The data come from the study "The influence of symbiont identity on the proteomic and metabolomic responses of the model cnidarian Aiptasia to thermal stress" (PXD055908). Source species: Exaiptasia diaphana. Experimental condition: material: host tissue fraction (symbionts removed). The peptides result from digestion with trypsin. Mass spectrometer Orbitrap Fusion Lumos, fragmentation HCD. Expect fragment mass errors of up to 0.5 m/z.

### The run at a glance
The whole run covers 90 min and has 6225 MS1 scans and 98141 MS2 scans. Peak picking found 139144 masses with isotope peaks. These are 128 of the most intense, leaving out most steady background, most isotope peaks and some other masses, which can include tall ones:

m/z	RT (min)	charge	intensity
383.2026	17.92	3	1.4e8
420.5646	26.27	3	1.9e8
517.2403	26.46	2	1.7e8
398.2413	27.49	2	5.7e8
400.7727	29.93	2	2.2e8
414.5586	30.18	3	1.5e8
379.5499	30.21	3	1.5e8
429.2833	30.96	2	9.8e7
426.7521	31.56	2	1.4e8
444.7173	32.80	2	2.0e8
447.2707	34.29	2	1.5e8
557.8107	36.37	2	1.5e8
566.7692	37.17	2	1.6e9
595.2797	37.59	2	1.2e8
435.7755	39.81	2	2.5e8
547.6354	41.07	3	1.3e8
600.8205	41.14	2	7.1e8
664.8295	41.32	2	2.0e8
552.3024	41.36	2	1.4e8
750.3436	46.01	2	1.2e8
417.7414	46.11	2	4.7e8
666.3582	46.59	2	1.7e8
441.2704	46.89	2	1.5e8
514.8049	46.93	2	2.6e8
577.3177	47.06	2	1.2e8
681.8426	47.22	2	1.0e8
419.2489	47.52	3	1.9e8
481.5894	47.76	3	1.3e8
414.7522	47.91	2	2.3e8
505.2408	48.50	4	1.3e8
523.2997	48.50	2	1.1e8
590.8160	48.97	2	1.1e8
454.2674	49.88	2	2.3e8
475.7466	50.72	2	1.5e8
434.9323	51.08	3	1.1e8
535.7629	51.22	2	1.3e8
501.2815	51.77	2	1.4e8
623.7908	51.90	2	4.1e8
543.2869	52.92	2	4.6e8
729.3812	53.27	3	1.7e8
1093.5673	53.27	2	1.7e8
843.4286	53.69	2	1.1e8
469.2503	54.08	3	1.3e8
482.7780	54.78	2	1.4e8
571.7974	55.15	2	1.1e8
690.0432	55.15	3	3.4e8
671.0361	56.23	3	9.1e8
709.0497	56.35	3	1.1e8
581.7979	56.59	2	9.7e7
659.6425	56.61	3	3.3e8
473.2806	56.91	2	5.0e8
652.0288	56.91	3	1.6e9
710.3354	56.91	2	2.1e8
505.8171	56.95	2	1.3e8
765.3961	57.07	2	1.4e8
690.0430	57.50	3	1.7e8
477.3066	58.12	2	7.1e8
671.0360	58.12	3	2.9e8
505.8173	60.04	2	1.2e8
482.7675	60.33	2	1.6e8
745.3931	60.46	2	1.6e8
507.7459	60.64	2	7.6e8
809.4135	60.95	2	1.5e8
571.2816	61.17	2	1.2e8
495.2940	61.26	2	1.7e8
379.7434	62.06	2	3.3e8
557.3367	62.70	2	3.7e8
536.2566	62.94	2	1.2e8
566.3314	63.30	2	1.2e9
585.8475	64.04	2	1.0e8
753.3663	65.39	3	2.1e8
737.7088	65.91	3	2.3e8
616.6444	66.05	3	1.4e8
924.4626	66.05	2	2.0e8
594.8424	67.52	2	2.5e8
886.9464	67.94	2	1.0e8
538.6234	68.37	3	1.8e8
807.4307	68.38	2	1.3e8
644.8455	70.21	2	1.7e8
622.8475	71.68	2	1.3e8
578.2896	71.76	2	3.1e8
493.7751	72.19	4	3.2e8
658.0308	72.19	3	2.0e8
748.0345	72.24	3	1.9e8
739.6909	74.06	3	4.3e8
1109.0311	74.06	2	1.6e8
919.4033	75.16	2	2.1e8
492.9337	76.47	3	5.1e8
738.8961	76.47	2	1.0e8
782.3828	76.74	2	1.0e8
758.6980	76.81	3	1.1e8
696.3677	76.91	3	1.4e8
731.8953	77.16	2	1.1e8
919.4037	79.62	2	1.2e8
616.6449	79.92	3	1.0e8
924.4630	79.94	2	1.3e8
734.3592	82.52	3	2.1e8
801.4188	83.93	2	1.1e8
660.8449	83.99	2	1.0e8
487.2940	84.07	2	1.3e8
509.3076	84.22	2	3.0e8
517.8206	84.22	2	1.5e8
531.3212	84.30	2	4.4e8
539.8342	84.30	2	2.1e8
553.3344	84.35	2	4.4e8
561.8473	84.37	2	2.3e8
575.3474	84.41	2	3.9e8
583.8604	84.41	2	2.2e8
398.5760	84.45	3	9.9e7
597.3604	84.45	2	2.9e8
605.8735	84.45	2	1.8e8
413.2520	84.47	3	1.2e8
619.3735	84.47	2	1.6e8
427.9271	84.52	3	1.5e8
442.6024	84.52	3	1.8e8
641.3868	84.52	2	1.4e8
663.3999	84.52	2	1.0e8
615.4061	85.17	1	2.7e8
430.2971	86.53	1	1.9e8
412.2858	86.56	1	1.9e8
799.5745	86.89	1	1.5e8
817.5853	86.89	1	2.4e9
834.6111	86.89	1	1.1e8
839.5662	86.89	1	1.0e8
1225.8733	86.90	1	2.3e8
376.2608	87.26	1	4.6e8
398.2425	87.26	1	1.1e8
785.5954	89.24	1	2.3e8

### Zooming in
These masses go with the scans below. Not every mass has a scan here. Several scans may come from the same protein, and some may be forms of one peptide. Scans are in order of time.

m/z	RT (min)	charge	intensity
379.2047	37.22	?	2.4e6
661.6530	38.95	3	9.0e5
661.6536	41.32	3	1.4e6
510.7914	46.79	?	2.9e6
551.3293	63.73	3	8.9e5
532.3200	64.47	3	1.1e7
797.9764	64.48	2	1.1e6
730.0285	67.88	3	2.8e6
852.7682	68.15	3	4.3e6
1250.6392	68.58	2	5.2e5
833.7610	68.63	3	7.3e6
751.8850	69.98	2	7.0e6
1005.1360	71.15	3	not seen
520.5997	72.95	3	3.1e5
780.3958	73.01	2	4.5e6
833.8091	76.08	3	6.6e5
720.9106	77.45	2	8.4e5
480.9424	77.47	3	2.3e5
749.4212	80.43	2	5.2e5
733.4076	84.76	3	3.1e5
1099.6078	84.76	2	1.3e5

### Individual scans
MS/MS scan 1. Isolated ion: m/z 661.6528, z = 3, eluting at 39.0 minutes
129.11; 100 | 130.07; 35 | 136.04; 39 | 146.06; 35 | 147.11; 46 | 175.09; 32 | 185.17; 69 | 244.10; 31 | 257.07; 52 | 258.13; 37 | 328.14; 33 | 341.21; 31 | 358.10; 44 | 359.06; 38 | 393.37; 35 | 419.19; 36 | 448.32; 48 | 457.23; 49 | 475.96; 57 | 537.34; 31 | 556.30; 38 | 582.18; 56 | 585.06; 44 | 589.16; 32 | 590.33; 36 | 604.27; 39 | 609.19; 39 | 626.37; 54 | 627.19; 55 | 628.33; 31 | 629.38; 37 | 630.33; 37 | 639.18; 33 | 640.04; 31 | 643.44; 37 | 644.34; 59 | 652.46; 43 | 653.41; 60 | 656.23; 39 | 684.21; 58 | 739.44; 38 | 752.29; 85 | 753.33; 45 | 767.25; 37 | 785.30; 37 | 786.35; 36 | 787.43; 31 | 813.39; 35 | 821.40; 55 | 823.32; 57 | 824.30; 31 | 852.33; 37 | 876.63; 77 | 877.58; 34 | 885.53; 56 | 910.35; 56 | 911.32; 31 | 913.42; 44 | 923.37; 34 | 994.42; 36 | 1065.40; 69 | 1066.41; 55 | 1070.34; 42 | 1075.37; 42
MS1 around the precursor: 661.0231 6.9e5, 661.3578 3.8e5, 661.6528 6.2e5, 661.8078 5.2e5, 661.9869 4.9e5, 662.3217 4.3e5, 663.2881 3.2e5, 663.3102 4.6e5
Proposed peptide: [+57.0215]-YHVVAGTQC[+57.0215]SAGLYSGQK
How sure: 0.55
Lower-ranked matches: YH[+57.0215]VVAGTQC[+57.0215]SAGLYSGQK (0.15)
Labelled peaks, taking the likeliest candidate:
Y immonium	136.04
y1	147.11
y2-H2O	257.07
b2	358.10
y4	419.19
b8++ or b3	457.23
b9++	537.34
y5	582.18
b5	627.19
b6	684.21
y7	752.29
y7 isotope	753.33
b7	785.30
y16++	813.39
y8	823.32
y8 isotope	824.30
y9	910.35
y9 isotope	911.32
b8	913.42
y10	1070.34

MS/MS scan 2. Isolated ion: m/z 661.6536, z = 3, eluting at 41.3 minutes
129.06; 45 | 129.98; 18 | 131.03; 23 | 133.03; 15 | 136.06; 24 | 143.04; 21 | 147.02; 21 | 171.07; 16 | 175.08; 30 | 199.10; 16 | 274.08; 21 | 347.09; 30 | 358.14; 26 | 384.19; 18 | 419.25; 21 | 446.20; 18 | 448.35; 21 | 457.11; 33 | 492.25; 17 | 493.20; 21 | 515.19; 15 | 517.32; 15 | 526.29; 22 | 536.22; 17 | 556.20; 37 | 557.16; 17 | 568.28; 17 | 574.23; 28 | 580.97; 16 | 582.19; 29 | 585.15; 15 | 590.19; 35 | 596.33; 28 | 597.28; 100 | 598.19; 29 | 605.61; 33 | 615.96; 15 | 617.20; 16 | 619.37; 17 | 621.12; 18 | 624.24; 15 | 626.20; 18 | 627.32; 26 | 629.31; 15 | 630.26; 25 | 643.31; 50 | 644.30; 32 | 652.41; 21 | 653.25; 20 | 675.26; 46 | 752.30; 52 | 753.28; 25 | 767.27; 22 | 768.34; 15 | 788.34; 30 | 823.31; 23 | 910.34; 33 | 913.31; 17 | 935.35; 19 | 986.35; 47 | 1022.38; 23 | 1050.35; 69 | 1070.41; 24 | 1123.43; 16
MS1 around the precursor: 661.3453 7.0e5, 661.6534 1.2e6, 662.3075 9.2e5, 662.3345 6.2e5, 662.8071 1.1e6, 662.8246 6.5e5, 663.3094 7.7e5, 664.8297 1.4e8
Proposed peptide: YH[+57.0215]VVAGTQC[+57.0215]SAGLYSGQK
How sure: 0.50
Lower-ranked matches: [+57.0215]-YHVVAGTQC[+57.0215]SAGLYSGQK (0.25)
Labelled peaks, taking the likeliest candidate:
y1-H2O	129.06
Y immonium	136.06
y1	147.02
b2	358.14
y4	419.25
b3	457.11
b4	556.20
b4 isotope	557.16
b10++	580.97
y5	582.19
b5	627.32
y7	752.30
y7 isotope	753.28
b7-H2O	767.27
y8	823.31
y9 or y17++	910.34
b8	913.31
y10	1070.41

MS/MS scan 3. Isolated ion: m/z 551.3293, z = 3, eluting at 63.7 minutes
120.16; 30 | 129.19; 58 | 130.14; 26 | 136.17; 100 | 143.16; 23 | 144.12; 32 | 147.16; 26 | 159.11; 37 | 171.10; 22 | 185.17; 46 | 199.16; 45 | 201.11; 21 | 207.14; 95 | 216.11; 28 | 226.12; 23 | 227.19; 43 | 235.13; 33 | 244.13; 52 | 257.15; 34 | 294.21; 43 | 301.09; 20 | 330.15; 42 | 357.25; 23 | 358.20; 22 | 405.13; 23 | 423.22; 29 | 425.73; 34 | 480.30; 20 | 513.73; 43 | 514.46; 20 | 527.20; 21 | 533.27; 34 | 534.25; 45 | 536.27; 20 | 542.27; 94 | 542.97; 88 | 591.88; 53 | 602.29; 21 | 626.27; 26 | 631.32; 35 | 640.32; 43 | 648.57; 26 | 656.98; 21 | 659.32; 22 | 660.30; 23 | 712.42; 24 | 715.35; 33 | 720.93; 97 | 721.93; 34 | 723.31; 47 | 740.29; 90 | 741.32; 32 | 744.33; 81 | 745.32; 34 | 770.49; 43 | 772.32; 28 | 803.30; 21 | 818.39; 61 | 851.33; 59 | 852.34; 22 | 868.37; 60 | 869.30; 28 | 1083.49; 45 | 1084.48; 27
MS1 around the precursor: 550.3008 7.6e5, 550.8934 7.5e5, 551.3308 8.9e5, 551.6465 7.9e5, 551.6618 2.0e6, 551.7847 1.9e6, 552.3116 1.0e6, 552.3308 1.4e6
Proposed peptide: unidentified

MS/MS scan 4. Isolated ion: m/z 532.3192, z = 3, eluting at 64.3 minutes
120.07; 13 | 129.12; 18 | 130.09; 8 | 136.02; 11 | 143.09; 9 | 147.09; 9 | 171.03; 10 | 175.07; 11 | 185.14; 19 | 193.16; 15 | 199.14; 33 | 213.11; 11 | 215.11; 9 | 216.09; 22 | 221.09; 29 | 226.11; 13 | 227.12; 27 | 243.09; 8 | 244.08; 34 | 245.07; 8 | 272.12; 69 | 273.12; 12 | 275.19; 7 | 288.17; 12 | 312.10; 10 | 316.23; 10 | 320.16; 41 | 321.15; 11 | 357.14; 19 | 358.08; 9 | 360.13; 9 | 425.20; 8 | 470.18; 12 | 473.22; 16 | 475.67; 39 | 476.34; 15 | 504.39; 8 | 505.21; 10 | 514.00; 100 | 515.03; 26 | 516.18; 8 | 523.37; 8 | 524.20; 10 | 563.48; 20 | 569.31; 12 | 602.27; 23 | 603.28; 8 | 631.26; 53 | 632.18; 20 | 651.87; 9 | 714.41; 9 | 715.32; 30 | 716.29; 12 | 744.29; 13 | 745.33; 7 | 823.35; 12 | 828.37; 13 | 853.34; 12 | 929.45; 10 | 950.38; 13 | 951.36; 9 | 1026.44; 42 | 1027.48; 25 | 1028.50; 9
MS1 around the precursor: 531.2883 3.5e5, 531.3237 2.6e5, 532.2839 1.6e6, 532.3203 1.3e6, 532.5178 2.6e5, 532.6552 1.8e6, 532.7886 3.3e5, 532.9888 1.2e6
Proposed peptide: NELLVPTILETKPK
How sure: 0.98
Labelled peaks:
y1	147.09
a2	216.09
y2-H2O	226.11
y2	244.08
b3	357.14
b4	470.18
y4	473.22
y9++	514.00
y10++	563.48
b5	569.31
y5	602.27
y6	715.32
y6 isotope	716.29
y7	828.37
y8	929.45
y9	1026.44
y9 isotope	1027.48

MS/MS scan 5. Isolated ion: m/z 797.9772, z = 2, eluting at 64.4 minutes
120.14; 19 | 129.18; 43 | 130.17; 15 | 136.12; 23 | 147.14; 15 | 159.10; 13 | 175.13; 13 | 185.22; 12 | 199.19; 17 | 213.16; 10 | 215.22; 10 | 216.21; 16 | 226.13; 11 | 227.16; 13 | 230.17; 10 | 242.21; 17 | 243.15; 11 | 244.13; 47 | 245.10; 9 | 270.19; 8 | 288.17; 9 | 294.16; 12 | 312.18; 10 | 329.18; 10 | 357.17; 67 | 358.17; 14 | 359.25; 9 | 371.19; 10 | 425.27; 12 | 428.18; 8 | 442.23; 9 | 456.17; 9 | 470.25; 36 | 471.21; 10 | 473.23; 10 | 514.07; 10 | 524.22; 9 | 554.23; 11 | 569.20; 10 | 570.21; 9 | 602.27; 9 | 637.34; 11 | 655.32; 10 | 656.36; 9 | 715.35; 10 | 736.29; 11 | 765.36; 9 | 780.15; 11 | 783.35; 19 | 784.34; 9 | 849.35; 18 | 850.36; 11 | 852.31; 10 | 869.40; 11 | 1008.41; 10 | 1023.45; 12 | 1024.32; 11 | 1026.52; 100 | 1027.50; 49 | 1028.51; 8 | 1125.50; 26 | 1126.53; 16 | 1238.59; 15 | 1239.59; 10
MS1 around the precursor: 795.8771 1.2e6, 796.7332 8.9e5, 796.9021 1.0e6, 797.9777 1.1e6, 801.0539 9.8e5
Same neutral mass as scan 4, in a different charge state and at about the same time. Recurring here: scan 4's b4, b5, y1, y4, y5, y6, y9 and y9++.
Proposed peptide: NELLVPTILETKPK
How sure: 0.99
Labelled peaks:
y1-H2O	129.18
y1	147.14
a2	216.21
b2-H2O or y2-H2O	226.13
b2-NH3 or y2-NH3	227.16
y2 or b2	244.13
a3	329.18
b3	357.17
b3 isotope	358.17
a4	442.23
y4-NH3 or y8-H2O++	456.17
b4	470.25
b4 isotope	471.21
y4	473.23
y9++	514.07
b5	569.20
y5	602.27
y6	715.35
y9	1026.52
y9 isotope	1027.50
y10	1125.50
y10 isotope	1126.53
y11	1238.59
y11 isotope	1239.59

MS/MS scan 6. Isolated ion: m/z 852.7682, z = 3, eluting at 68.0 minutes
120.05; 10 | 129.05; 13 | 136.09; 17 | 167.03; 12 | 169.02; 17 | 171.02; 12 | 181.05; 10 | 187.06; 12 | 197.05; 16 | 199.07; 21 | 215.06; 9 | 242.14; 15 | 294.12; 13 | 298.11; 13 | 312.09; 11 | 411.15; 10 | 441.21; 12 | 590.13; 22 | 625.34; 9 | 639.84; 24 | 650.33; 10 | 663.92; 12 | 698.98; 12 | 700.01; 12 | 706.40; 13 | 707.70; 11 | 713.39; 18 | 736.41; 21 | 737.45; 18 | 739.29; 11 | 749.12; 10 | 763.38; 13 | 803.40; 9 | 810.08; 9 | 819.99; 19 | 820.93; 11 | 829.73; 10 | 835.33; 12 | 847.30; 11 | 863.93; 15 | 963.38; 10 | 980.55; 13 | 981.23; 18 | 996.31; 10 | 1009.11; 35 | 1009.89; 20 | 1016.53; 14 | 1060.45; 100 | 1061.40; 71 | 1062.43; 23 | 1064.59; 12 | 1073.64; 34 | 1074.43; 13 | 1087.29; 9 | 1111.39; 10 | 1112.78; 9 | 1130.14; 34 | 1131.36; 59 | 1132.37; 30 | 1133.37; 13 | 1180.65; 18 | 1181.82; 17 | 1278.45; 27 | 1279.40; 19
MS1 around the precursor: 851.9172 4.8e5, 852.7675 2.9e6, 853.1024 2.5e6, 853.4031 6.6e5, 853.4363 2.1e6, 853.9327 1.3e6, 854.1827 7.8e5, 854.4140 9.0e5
Proposed peptide: VPTLEGSDVSVH[+57.0215]FAPGAVYVNNAR
How sure: 0.65
Lower-ranked matches: VPTLEGSD[+57.0215]VSVHFAPGAVYVNNAR (0.05)
Labelled peaks, taking the likeliest candidate:
F immonium	120.05
Y immonium	136.09
a2	169.02
b2	197.05
b3	298.11
b4	411.15
y12++ or b12++	639.84
b13++	713.39
y6	736.41
b14++	749.12
y15++	829.73
y7	835.33
y9	963.38
y18++	980.55
y19++	1009.11
y10	1060.45
y10 isotope	1061.40
y20++	1073.64
y21++	1130.14
y11	1131.36
y11 isotope	1132.37
y22++	1180.65
y12 or b12	1278.45

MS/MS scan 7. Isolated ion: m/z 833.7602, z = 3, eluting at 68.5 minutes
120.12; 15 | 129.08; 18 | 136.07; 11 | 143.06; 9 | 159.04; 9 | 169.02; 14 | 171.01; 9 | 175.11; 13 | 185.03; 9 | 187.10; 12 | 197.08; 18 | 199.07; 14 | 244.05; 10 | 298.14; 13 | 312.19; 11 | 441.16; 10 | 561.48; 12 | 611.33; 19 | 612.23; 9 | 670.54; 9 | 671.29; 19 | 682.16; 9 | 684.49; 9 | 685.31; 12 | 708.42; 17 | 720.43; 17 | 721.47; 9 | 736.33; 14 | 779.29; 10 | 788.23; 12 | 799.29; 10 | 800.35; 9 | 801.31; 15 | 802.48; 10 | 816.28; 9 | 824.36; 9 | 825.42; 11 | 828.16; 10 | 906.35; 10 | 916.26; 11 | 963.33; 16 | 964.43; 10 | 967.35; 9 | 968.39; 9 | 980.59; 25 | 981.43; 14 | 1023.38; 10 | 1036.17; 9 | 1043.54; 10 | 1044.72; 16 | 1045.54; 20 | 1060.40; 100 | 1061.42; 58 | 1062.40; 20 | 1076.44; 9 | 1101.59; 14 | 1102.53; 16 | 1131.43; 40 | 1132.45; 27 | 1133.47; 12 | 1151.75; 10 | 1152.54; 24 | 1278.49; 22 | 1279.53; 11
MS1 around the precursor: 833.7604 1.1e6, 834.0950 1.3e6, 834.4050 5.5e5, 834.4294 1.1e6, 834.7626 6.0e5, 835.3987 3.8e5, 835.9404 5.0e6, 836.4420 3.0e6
Proposed peptide: VPTLEGSDVSVHFAPGAVYVNNAR
How sure: 0.99
Labelled peaks:
Y immonium	136.07
a2	169.02
y1	175.11
b2	197.08
b3	298.14
b12++	611.33
y13++	708.42
b14++	720.43
y6	736.33
b16-H2O++	788.23
b8	799.29
y15++	801.31
y8	906.35
y9	963.33
y9 isotope	964.43
b10-H2O	967.35
y19++	980.59
y10	1060.40
y10 isotope	1061.42
y21++	1101.59
y11	1131.43
y11 isotope	1132.45
y12	1278.49
y12 isotope	1279.53

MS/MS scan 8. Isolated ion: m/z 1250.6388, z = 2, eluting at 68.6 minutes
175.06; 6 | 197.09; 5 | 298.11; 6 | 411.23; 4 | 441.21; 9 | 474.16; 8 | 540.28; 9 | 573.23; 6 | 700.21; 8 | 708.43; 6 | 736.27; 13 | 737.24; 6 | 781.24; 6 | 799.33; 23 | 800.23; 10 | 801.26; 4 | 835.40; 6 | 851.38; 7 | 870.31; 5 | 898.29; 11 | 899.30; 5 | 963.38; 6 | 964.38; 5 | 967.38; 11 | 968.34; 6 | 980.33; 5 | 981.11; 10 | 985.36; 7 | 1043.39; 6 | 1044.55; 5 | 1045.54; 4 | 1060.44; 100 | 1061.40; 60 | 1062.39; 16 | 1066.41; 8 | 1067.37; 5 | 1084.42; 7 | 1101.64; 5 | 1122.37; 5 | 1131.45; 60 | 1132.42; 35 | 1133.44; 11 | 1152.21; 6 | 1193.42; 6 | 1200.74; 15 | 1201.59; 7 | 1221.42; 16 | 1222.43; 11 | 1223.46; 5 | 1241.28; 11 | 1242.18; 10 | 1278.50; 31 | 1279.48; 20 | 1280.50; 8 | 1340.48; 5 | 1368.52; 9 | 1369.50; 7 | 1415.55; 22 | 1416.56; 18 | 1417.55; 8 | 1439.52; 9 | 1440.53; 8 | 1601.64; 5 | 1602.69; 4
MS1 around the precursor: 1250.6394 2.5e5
Proposed peptide: VPTLEGSDVSVHFAPGAVYVNNAR with an M+1 precursor
How sure: 0.99
Labelled peaks:
y1	175.06
b2	197.09
b3	298.11
b4	411.23
y4	474.16
b5	540.28
y5	573.23
y13++	708.43
y6	736.27
y6 isotope	737.24
b8-H2O	781.24
b8	799.33
b8 isotope	800.23
y7	835.40
a9	870.31
b9	898.29
b9 isotope	899.30
y9	963.38
y9 isotope	964.38
b10-H2O	967.38
y19++	980.33
b10	985.36
y10-NH3	1043.39
y10	1060.44
y10 isotope	1061.40
b11-H2O	1066.41
b11	1084.42
y21++	1101.64
y11	1131.45
y11 isotope	1132.42
a12	1193.42
y23++	1200.74
b12	1221.42
b12 isotope	1222.43
precursor-H2O++	1241.28
y12	1278.50
y12 isotope	1279.48
a13	1340.48
b13	1368.52
b13 isotope	1369.50
y13	1415.55
y13 isotope	1416.56
b14	1439.52
b14 isotope	1440.53
y15	1601.64
y15 isotope	1602.69

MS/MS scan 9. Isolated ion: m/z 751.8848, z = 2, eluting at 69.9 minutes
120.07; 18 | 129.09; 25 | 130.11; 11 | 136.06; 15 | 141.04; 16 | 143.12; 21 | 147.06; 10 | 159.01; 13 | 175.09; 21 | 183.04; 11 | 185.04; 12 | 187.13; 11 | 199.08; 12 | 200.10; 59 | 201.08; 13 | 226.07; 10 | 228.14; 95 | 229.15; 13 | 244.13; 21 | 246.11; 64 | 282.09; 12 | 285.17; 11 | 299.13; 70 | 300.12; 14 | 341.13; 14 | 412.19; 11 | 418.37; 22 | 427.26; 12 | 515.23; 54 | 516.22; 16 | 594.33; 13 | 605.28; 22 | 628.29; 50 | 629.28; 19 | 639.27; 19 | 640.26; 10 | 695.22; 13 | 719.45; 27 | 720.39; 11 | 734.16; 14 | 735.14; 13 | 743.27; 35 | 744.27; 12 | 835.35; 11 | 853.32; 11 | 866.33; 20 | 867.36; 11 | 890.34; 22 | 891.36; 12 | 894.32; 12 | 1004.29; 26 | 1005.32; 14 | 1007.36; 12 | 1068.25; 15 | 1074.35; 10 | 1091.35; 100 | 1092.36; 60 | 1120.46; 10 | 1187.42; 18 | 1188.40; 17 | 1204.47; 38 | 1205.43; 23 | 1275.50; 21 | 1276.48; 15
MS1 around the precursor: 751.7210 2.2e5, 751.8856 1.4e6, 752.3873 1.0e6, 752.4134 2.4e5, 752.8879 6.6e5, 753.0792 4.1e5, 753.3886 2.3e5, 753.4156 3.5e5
Proposed peptide: NLAISNFDLPGDAR
How sure: 0.99
Labelled peaks:
F immonium	120.07
y1	175.09
a2	200.10
b2 or y2-H2O	228.14
y2	246.11
b3-NH3	282.09
b3	299.13
b4	412.19
y5	515.23
y5 isotope	516.22
y6	628.29
y6 isotope	629.28
y7	743.27
y7 isotope	744.27
y8	890.34
y8 isotope	891.36
y9	1004.29
y9 isotope	1005.32
y10	1091.35
y10 isotope	1092.36
y11	1204.47
y11 isotope	1205.43
y12	1275.50
y12 isotope	1276.48

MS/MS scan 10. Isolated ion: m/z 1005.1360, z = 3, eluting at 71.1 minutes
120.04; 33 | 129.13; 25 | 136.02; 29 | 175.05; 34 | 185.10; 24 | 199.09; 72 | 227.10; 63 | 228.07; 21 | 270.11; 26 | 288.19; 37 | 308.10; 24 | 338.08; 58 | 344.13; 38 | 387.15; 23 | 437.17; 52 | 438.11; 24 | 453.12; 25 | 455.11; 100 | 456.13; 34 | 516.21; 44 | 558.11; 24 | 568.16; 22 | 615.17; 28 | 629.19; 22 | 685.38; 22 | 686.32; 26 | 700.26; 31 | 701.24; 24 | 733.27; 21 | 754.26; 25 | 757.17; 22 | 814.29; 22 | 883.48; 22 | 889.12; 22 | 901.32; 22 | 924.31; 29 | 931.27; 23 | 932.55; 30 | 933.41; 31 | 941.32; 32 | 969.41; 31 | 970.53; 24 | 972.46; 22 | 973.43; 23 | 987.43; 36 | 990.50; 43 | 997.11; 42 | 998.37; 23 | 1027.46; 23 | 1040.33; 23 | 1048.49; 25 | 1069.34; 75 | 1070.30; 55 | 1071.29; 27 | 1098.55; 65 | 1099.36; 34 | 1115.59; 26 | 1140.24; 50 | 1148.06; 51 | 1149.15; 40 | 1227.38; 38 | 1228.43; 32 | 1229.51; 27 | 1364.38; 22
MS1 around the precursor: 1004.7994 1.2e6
Proposed peptide: ILVDNYVTDDSGTGVVHSAPAFGEDDYR with an M+1 precursor
How sure: 0.98
Labelled peaks:
F immonium	120.04
Y immonium	136.02
y1	175.05
a2	199.09
b2	227.10
b3-H2O	308.10
y2	338.08
y3	453.12
y4	568.16
b6-H2O	700.26
y6	754.26
y17++	889.12
y7 or b8-NH3	901.32
y18++	933.41
b19++	972.46
y19++	990.50
y9	1069.34
y9 isotope	1070.30
y21++	1098.55
y10	1140.24
y22++	1148.06
y11	1227.38
y11 isotope	1228.43
y12	1364.38

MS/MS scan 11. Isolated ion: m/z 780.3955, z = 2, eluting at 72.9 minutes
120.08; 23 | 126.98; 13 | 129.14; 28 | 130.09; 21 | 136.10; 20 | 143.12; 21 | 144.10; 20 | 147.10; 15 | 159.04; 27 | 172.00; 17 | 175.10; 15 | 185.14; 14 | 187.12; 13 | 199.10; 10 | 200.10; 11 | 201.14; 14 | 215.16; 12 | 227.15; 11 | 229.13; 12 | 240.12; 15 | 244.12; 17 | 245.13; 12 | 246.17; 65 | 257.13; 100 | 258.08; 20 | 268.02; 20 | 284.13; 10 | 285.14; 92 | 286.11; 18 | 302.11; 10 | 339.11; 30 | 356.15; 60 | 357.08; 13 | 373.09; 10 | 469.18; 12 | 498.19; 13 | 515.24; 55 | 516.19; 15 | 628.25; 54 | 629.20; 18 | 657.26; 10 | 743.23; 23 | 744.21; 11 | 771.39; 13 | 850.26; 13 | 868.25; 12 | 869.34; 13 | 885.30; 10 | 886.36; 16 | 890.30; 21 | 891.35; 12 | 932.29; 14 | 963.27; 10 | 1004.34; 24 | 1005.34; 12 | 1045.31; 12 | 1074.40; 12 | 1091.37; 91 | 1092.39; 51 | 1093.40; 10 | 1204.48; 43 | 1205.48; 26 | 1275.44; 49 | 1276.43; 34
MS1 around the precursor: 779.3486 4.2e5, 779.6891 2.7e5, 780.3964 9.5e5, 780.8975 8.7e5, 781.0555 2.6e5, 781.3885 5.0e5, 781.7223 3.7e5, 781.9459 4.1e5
Relative to scan 9, this peptide measures about 57.02 Da heavier. Shared peaks include scan 9's y5, y6, y7, y8, y9, y10, y11 and y12. Shifted by that mass: that scan's b3 to 356.15, b4 to 469.18.
Proposed peptide: [+57.0215]-NLAISNFDLPGDAR
How sure: 0.85
Labelled peaks:
F immonium	120.08
b1	172.00
y1	175.10
y2	246.17
a2	257.13
b2-NH3	268.02
b2	285.14
b3-NH3	339.11
b3	356.15
b3 isotope	357.08
b4	469.18
y5	515.24
y5 isotope	516.19
y6	628.25
y6 isotope	629.20
y7	743.23
y7 isotope	744.21
precursor-H2O++	771.39
y8	890.30
y8 isotope	891.35
b8	932.29
y9	1004.34
y9 isotope	1005.34
b9	1045.31
y10-NH3	1074.40
y10	1091.37
y10 isotope	1092.39
y11	1204.48
y11 isotope	1205.48
y12	1275.44
y12 isotope	1276.43

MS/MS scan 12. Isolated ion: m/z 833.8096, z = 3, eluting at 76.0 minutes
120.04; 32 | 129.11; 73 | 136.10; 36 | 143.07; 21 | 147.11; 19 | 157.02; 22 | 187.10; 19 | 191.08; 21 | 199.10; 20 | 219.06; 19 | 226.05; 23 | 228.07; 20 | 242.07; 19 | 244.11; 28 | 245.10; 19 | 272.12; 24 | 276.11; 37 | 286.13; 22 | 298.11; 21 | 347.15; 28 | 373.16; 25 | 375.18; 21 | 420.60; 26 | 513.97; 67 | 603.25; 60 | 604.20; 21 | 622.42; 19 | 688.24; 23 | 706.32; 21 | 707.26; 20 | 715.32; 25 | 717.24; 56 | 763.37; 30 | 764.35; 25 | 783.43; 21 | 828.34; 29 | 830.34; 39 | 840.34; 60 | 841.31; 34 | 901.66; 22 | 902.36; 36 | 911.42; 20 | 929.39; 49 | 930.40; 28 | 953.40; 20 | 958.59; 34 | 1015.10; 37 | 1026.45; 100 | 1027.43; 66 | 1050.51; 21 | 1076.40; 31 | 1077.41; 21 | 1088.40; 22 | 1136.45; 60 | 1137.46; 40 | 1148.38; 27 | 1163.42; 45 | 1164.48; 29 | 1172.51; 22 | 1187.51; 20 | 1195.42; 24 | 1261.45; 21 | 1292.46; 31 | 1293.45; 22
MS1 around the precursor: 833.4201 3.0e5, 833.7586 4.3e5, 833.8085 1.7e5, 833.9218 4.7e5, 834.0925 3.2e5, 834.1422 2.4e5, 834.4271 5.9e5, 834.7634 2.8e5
Relative to scan 5, this peptide measures about 904.47 Da heavier. Shared peaks include scan 5's y1, y6, y9 and y9++. Shifted by that mass: scan 5's b3 to 1261.45 (b12 here).
Proposed peptide: GDVYASAIKNELLVPTILETKPK
How sure: 0.99
Labelled peaks:
y1-H2O	129.11
Y immonium	136.10
y1	147.11
y2-H2O	226.05
y2	244.11
b3	272.12
y9++	513.97
b12-H2O++	622.42
b13++	688.24
y6	715.32
y7	828.34
y8-H2O	911.42
y8	929.39
y8 isotope	930.40
y9	1026.45
y9 isotope	1027.43
b11	1148.38
b12	1261.45

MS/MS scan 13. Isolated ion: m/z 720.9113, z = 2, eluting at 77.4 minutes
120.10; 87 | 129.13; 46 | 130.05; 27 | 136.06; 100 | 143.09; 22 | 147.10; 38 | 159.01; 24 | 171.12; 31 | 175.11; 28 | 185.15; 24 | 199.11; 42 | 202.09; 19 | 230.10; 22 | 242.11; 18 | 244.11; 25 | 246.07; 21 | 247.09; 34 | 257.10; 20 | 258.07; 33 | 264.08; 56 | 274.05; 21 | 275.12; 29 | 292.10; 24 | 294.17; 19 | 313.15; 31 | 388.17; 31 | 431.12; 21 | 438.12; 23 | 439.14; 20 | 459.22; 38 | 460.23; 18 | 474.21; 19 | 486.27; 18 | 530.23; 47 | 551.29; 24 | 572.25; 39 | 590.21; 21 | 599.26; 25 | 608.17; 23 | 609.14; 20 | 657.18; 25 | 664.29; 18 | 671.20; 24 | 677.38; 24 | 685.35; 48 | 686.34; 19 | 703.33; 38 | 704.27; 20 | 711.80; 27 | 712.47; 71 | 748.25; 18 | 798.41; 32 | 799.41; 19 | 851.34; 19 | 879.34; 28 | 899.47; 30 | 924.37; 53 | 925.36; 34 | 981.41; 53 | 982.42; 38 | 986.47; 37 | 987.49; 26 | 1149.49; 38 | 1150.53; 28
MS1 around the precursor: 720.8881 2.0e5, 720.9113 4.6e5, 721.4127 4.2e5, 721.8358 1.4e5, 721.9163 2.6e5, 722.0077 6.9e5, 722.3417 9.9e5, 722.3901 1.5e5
Proposed peptide: QYYSTLLLALQK
How sure: 0.99
Labelled peaks:
Y immonium	136.06
y1	147.10
y2-H2O	257.10
a2	264.08
b2-H2O	274.05
y2	275.12
b2	292.10
y3	388.17
b3-NH3	438.12
y4	459.22
y5	572.25
y6	685.35
y6 isotope	686.34
precursor-H2O++	711.80
y7	798.41
y7 isotope	799.41
b7-H2O	851.34
y8	899.47
y9	986.47
y9 isotope	987.49
y10	1149.49
y10 isotope	1150.53

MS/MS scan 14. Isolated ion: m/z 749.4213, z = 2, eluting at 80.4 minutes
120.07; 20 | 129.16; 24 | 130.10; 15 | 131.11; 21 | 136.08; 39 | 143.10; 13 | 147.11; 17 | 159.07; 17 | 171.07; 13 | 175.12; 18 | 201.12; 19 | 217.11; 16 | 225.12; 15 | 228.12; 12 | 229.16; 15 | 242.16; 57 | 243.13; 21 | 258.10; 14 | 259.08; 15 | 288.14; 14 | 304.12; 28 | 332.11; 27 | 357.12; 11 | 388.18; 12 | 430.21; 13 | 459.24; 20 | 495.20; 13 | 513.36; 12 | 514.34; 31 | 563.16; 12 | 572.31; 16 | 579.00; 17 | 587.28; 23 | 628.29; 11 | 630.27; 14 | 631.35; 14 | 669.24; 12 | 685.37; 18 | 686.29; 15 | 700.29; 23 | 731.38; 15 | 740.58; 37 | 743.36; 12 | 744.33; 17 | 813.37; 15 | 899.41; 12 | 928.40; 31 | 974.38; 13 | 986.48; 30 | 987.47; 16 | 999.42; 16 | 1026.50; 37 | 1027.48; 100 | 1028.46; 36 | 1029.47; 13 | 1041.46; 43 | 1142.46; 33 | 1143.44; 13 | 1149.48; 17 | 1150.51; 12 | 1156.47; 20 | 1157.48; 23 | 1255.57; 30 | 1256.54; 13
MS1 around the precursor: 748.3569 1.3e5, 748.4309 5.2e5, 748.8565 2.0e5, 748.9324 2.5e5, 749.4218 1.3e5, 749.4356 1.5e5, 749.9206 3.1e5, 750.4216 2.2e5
Relative to scan 13, the neutral mass is about 57.02 Da heavier. The peaks in common include that scan's y1, y3, y4, y5, y6, y8, y9 and y10.
Proposed peptide: [+57.0215]-QYYSTLLLALQK
How sure: 0.70
Labelled peaks:
Y immonium	136.08
y1	147.11
y2-NH3	258.10
b2-NH3	332.11
y3	388.18
y4	459.24
b3-NH3	495.20
y5	572.31
y6	685.37
b5	700.29
precursor-H2O++	740.58
b6	813.37
y8	899.41
y9	986.48
y9 isotope	987.47
y10	1149.48
y10 isotope	1150.51

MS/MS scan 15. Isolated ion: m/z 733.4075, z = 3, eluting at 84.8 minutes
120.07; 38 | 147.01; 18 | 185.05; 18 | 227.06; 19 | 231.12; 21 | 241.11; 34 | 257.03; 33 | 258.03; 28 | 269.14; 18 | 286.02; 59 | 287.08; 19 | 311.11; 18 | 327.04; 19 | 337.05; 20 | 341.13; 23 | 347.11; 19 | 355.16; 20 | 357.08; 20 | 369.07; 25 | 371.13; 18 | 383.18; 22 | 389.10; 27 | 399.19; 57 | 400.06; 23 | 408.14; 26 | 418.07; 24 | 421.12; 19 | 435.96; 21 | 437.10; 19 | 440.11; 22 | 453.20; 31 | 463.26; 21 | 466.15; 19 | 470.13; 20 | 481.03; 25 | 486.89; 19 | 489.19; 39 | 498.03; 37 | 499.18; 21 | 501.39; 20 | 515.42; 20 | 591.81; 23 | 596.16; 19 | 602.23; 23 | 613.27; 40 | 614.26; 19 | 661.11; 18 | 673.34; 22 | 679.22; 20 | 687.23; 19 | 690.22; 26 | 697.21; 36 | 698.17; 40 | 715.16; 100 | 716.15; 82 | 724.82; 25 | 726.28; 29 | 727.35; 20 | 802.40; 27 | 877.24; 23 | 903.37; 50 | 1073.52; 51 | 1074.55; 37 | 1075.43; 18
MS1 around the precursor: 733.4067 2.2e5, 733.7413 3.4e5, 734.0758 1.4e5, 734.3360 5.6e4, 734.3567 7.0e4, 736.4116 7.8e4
Proposed peptide: NGNLVDLAQSLGLTSLIAAAEK
How sure: 0.99
Labelled peaks:
y1	147.01
b3	286.02
y3	347.11
a4	371.13
b4	399.19
y4	418.07
y5	489.19
b5	498.03
b12++	591.81
b6-NH3	596.16
y6	602.23
b6	613.27
b6 isotope	614.26
y7	715.16
b7	726.28
y8	802.40
y9	903.37
y11	1073.52
y11 isotope	1074.55

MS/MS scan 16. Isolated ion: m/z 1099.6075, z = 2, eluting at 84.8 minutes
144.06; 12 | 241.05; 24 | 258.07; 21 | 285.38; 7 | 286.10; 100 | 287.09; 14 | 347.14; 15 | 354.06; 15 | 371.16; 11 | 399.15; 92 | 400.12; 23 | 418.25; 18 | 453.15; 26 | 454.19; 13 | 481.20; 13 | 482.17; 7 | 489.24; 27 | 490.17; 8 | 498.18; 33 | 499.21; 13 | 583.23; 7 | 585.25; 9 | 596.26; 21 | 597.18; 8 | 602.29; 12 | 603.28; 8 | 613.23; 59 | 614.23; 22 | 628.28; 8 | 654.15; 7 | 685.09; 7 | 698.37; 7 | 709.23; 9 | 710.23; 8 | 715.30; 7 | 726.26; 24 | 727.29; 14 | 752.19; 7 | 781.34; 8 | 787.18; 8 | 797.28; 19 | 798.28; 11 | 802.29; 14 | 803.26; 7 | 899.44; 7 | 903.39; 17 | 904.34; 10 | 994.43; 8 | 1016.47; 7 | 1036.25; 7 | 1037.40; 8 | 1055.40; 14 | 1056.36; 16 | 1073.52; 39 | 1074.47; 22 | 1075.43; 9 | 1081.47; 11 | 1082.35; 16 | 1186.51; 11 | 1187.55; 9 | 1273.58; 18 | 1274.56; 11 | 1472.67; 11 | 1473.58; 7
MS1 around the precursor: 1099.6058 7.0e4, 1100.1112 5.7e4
Same neutral mass as scan 15, in a different charge state and at about the same time. Recurring here: scan 15's y3, y4, y5, y6, y7, y8, y9 and y11.
Proposed peptide: NGNLVDLAQSLGLTSLIAAAEK
How sure: 0.99
Labelled peaks:
a2	144.06
a3 or y2-H2O	258.07
b3	286.10
y3	347.14
a4	371.16
b4	399.15
y4	418.25
b5-NH3	481.20
y5	489.24
y5 isotope	490.17
b5	498.18
b5 isotope	499.21
a6 or y6-NH3	585.25
b6-NH3	596.26
b6-NH3 isotope	597.18
y6	602.29
b6	613.23
b6 isotope	614.23
y13-H2O++	628.28
b7-NH3	709.23
y7	715.30
b7	726.26
b7 isotope	727.29
b8	797.28
b8 isotope	798.28
y8	802.29
y8 isotope	803.26
y9	903.39
y9 isotope	904.34
b10-H2O	994.43
y10	1016.47
y11	1073.52
y11 isotope	1074.47
y12	1186.51
y12 isotope	1187.55
y13	1273.58
y13 isotope	1274.56
y15	1472.67
y15 isotope	1473.58

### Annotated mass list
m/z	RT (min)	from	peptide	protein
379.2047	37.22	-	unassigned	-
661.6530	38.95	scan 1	[+57.0215]-YHVVAGTQC[+57.0215]SAGLYSGQK (uncertain)	FAS1 domain-containing protein (A0A913XT28), if the peptide is right
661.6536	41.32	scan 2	YH[+57.0215]VVAGTQC[+57.0215]SAGLYSGQK (uncertain)	FAS1 domain-containing protein (A0A913XT28), if the peptide is right
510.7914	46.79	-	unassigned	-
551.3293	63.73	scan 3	unassigned	-
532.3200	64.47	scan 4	NELLVPTILETKPK	FAS1 domain-containing protein (A0A913XT28)
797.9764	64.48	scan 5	NELLVPTILETKPK	FAS1 domain-containing protein (A0A913XT28)
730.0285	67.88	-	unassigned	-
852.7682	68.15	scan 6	VPTLEGSDVSVH[+57.0215]FAPGAVYVNNAR (uncertain)	FAS1 domain-containing protein (A0A913XT28), if the peptide is right
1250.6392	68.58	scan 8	VPTLEGSDVSVHFAPGAVYVNNAR with an M+1 precursor	FAS1 domain-containing protein (A0A913XT28)
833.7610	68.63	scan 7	VPTLEGSDVSVHFAPGAVYVNNAR	FAS1 domain-containing protein (A0A913XT28)
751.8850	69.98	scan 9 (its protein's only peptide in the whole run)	NLAISNFDLPGDAR	Actin-related protein 2/3 complex subunit 3 (A0A913Y152) (rests on one peptide)
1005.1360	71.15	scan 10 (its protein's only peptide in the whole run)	ILVDNYVTDDSGTGVVHSAPAFGEDDYR with an M+1 precursor	Isoleucine--tRNA ligase, cytoplasmic (A0A913YLK1) (rests on one peptide)
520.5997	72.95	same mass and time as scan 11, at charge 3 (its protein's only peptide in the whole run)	[+57.0215]-NLAISNFDLPGDAR	Actin-related protein 2/3 complex subunit 3 (A0A913Y152) (rests on one peptide)
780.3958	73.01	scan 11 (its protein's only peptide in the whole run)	[+57.0215]-NLAISNFDLPGDAR	Actin-related protein 2/3 complex subunit 3 (A0A913Y152) (rests on one peptide)
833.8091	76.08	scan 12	GDVYASAIKNELLVPTILETKPK	FAS1 domain-containing protein (A0A913XT28)
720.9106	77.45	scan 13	QYYSTLLLALQK	FAS1 domain-containing protein (A0A913XT28)
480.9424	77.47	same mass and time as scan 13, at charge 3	QYYSTLLLALQK	FAS1 domain-containing protein (A0A913XT28)
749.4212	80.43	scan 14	[+57.0215]-QYYSTLLLALQK (uncertain)	FAS1 domain-containing protein (A0A913XT28), if the peptide is right
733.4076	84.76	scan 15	NGNLVDLAQSLGLTSLIAAAEK	FAS1 domain-containing protein (A0A913XT28)
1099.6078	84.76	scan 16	NGNLVDLAQSLGLTSLIAAAEK	FAS1 domain-containing protein (A0A913XT28)

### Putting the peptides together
- Scans 4, 5, 7, 8, 12, 13, 15 and 16: 5 peptides of FAS1 domain-containing protein (A0A913XT28). These scans cover residues 36-57, 108-130, 189-200 and 265-288 of its 315 residues. Scans 1, 2, 6 and 14 may belong here too.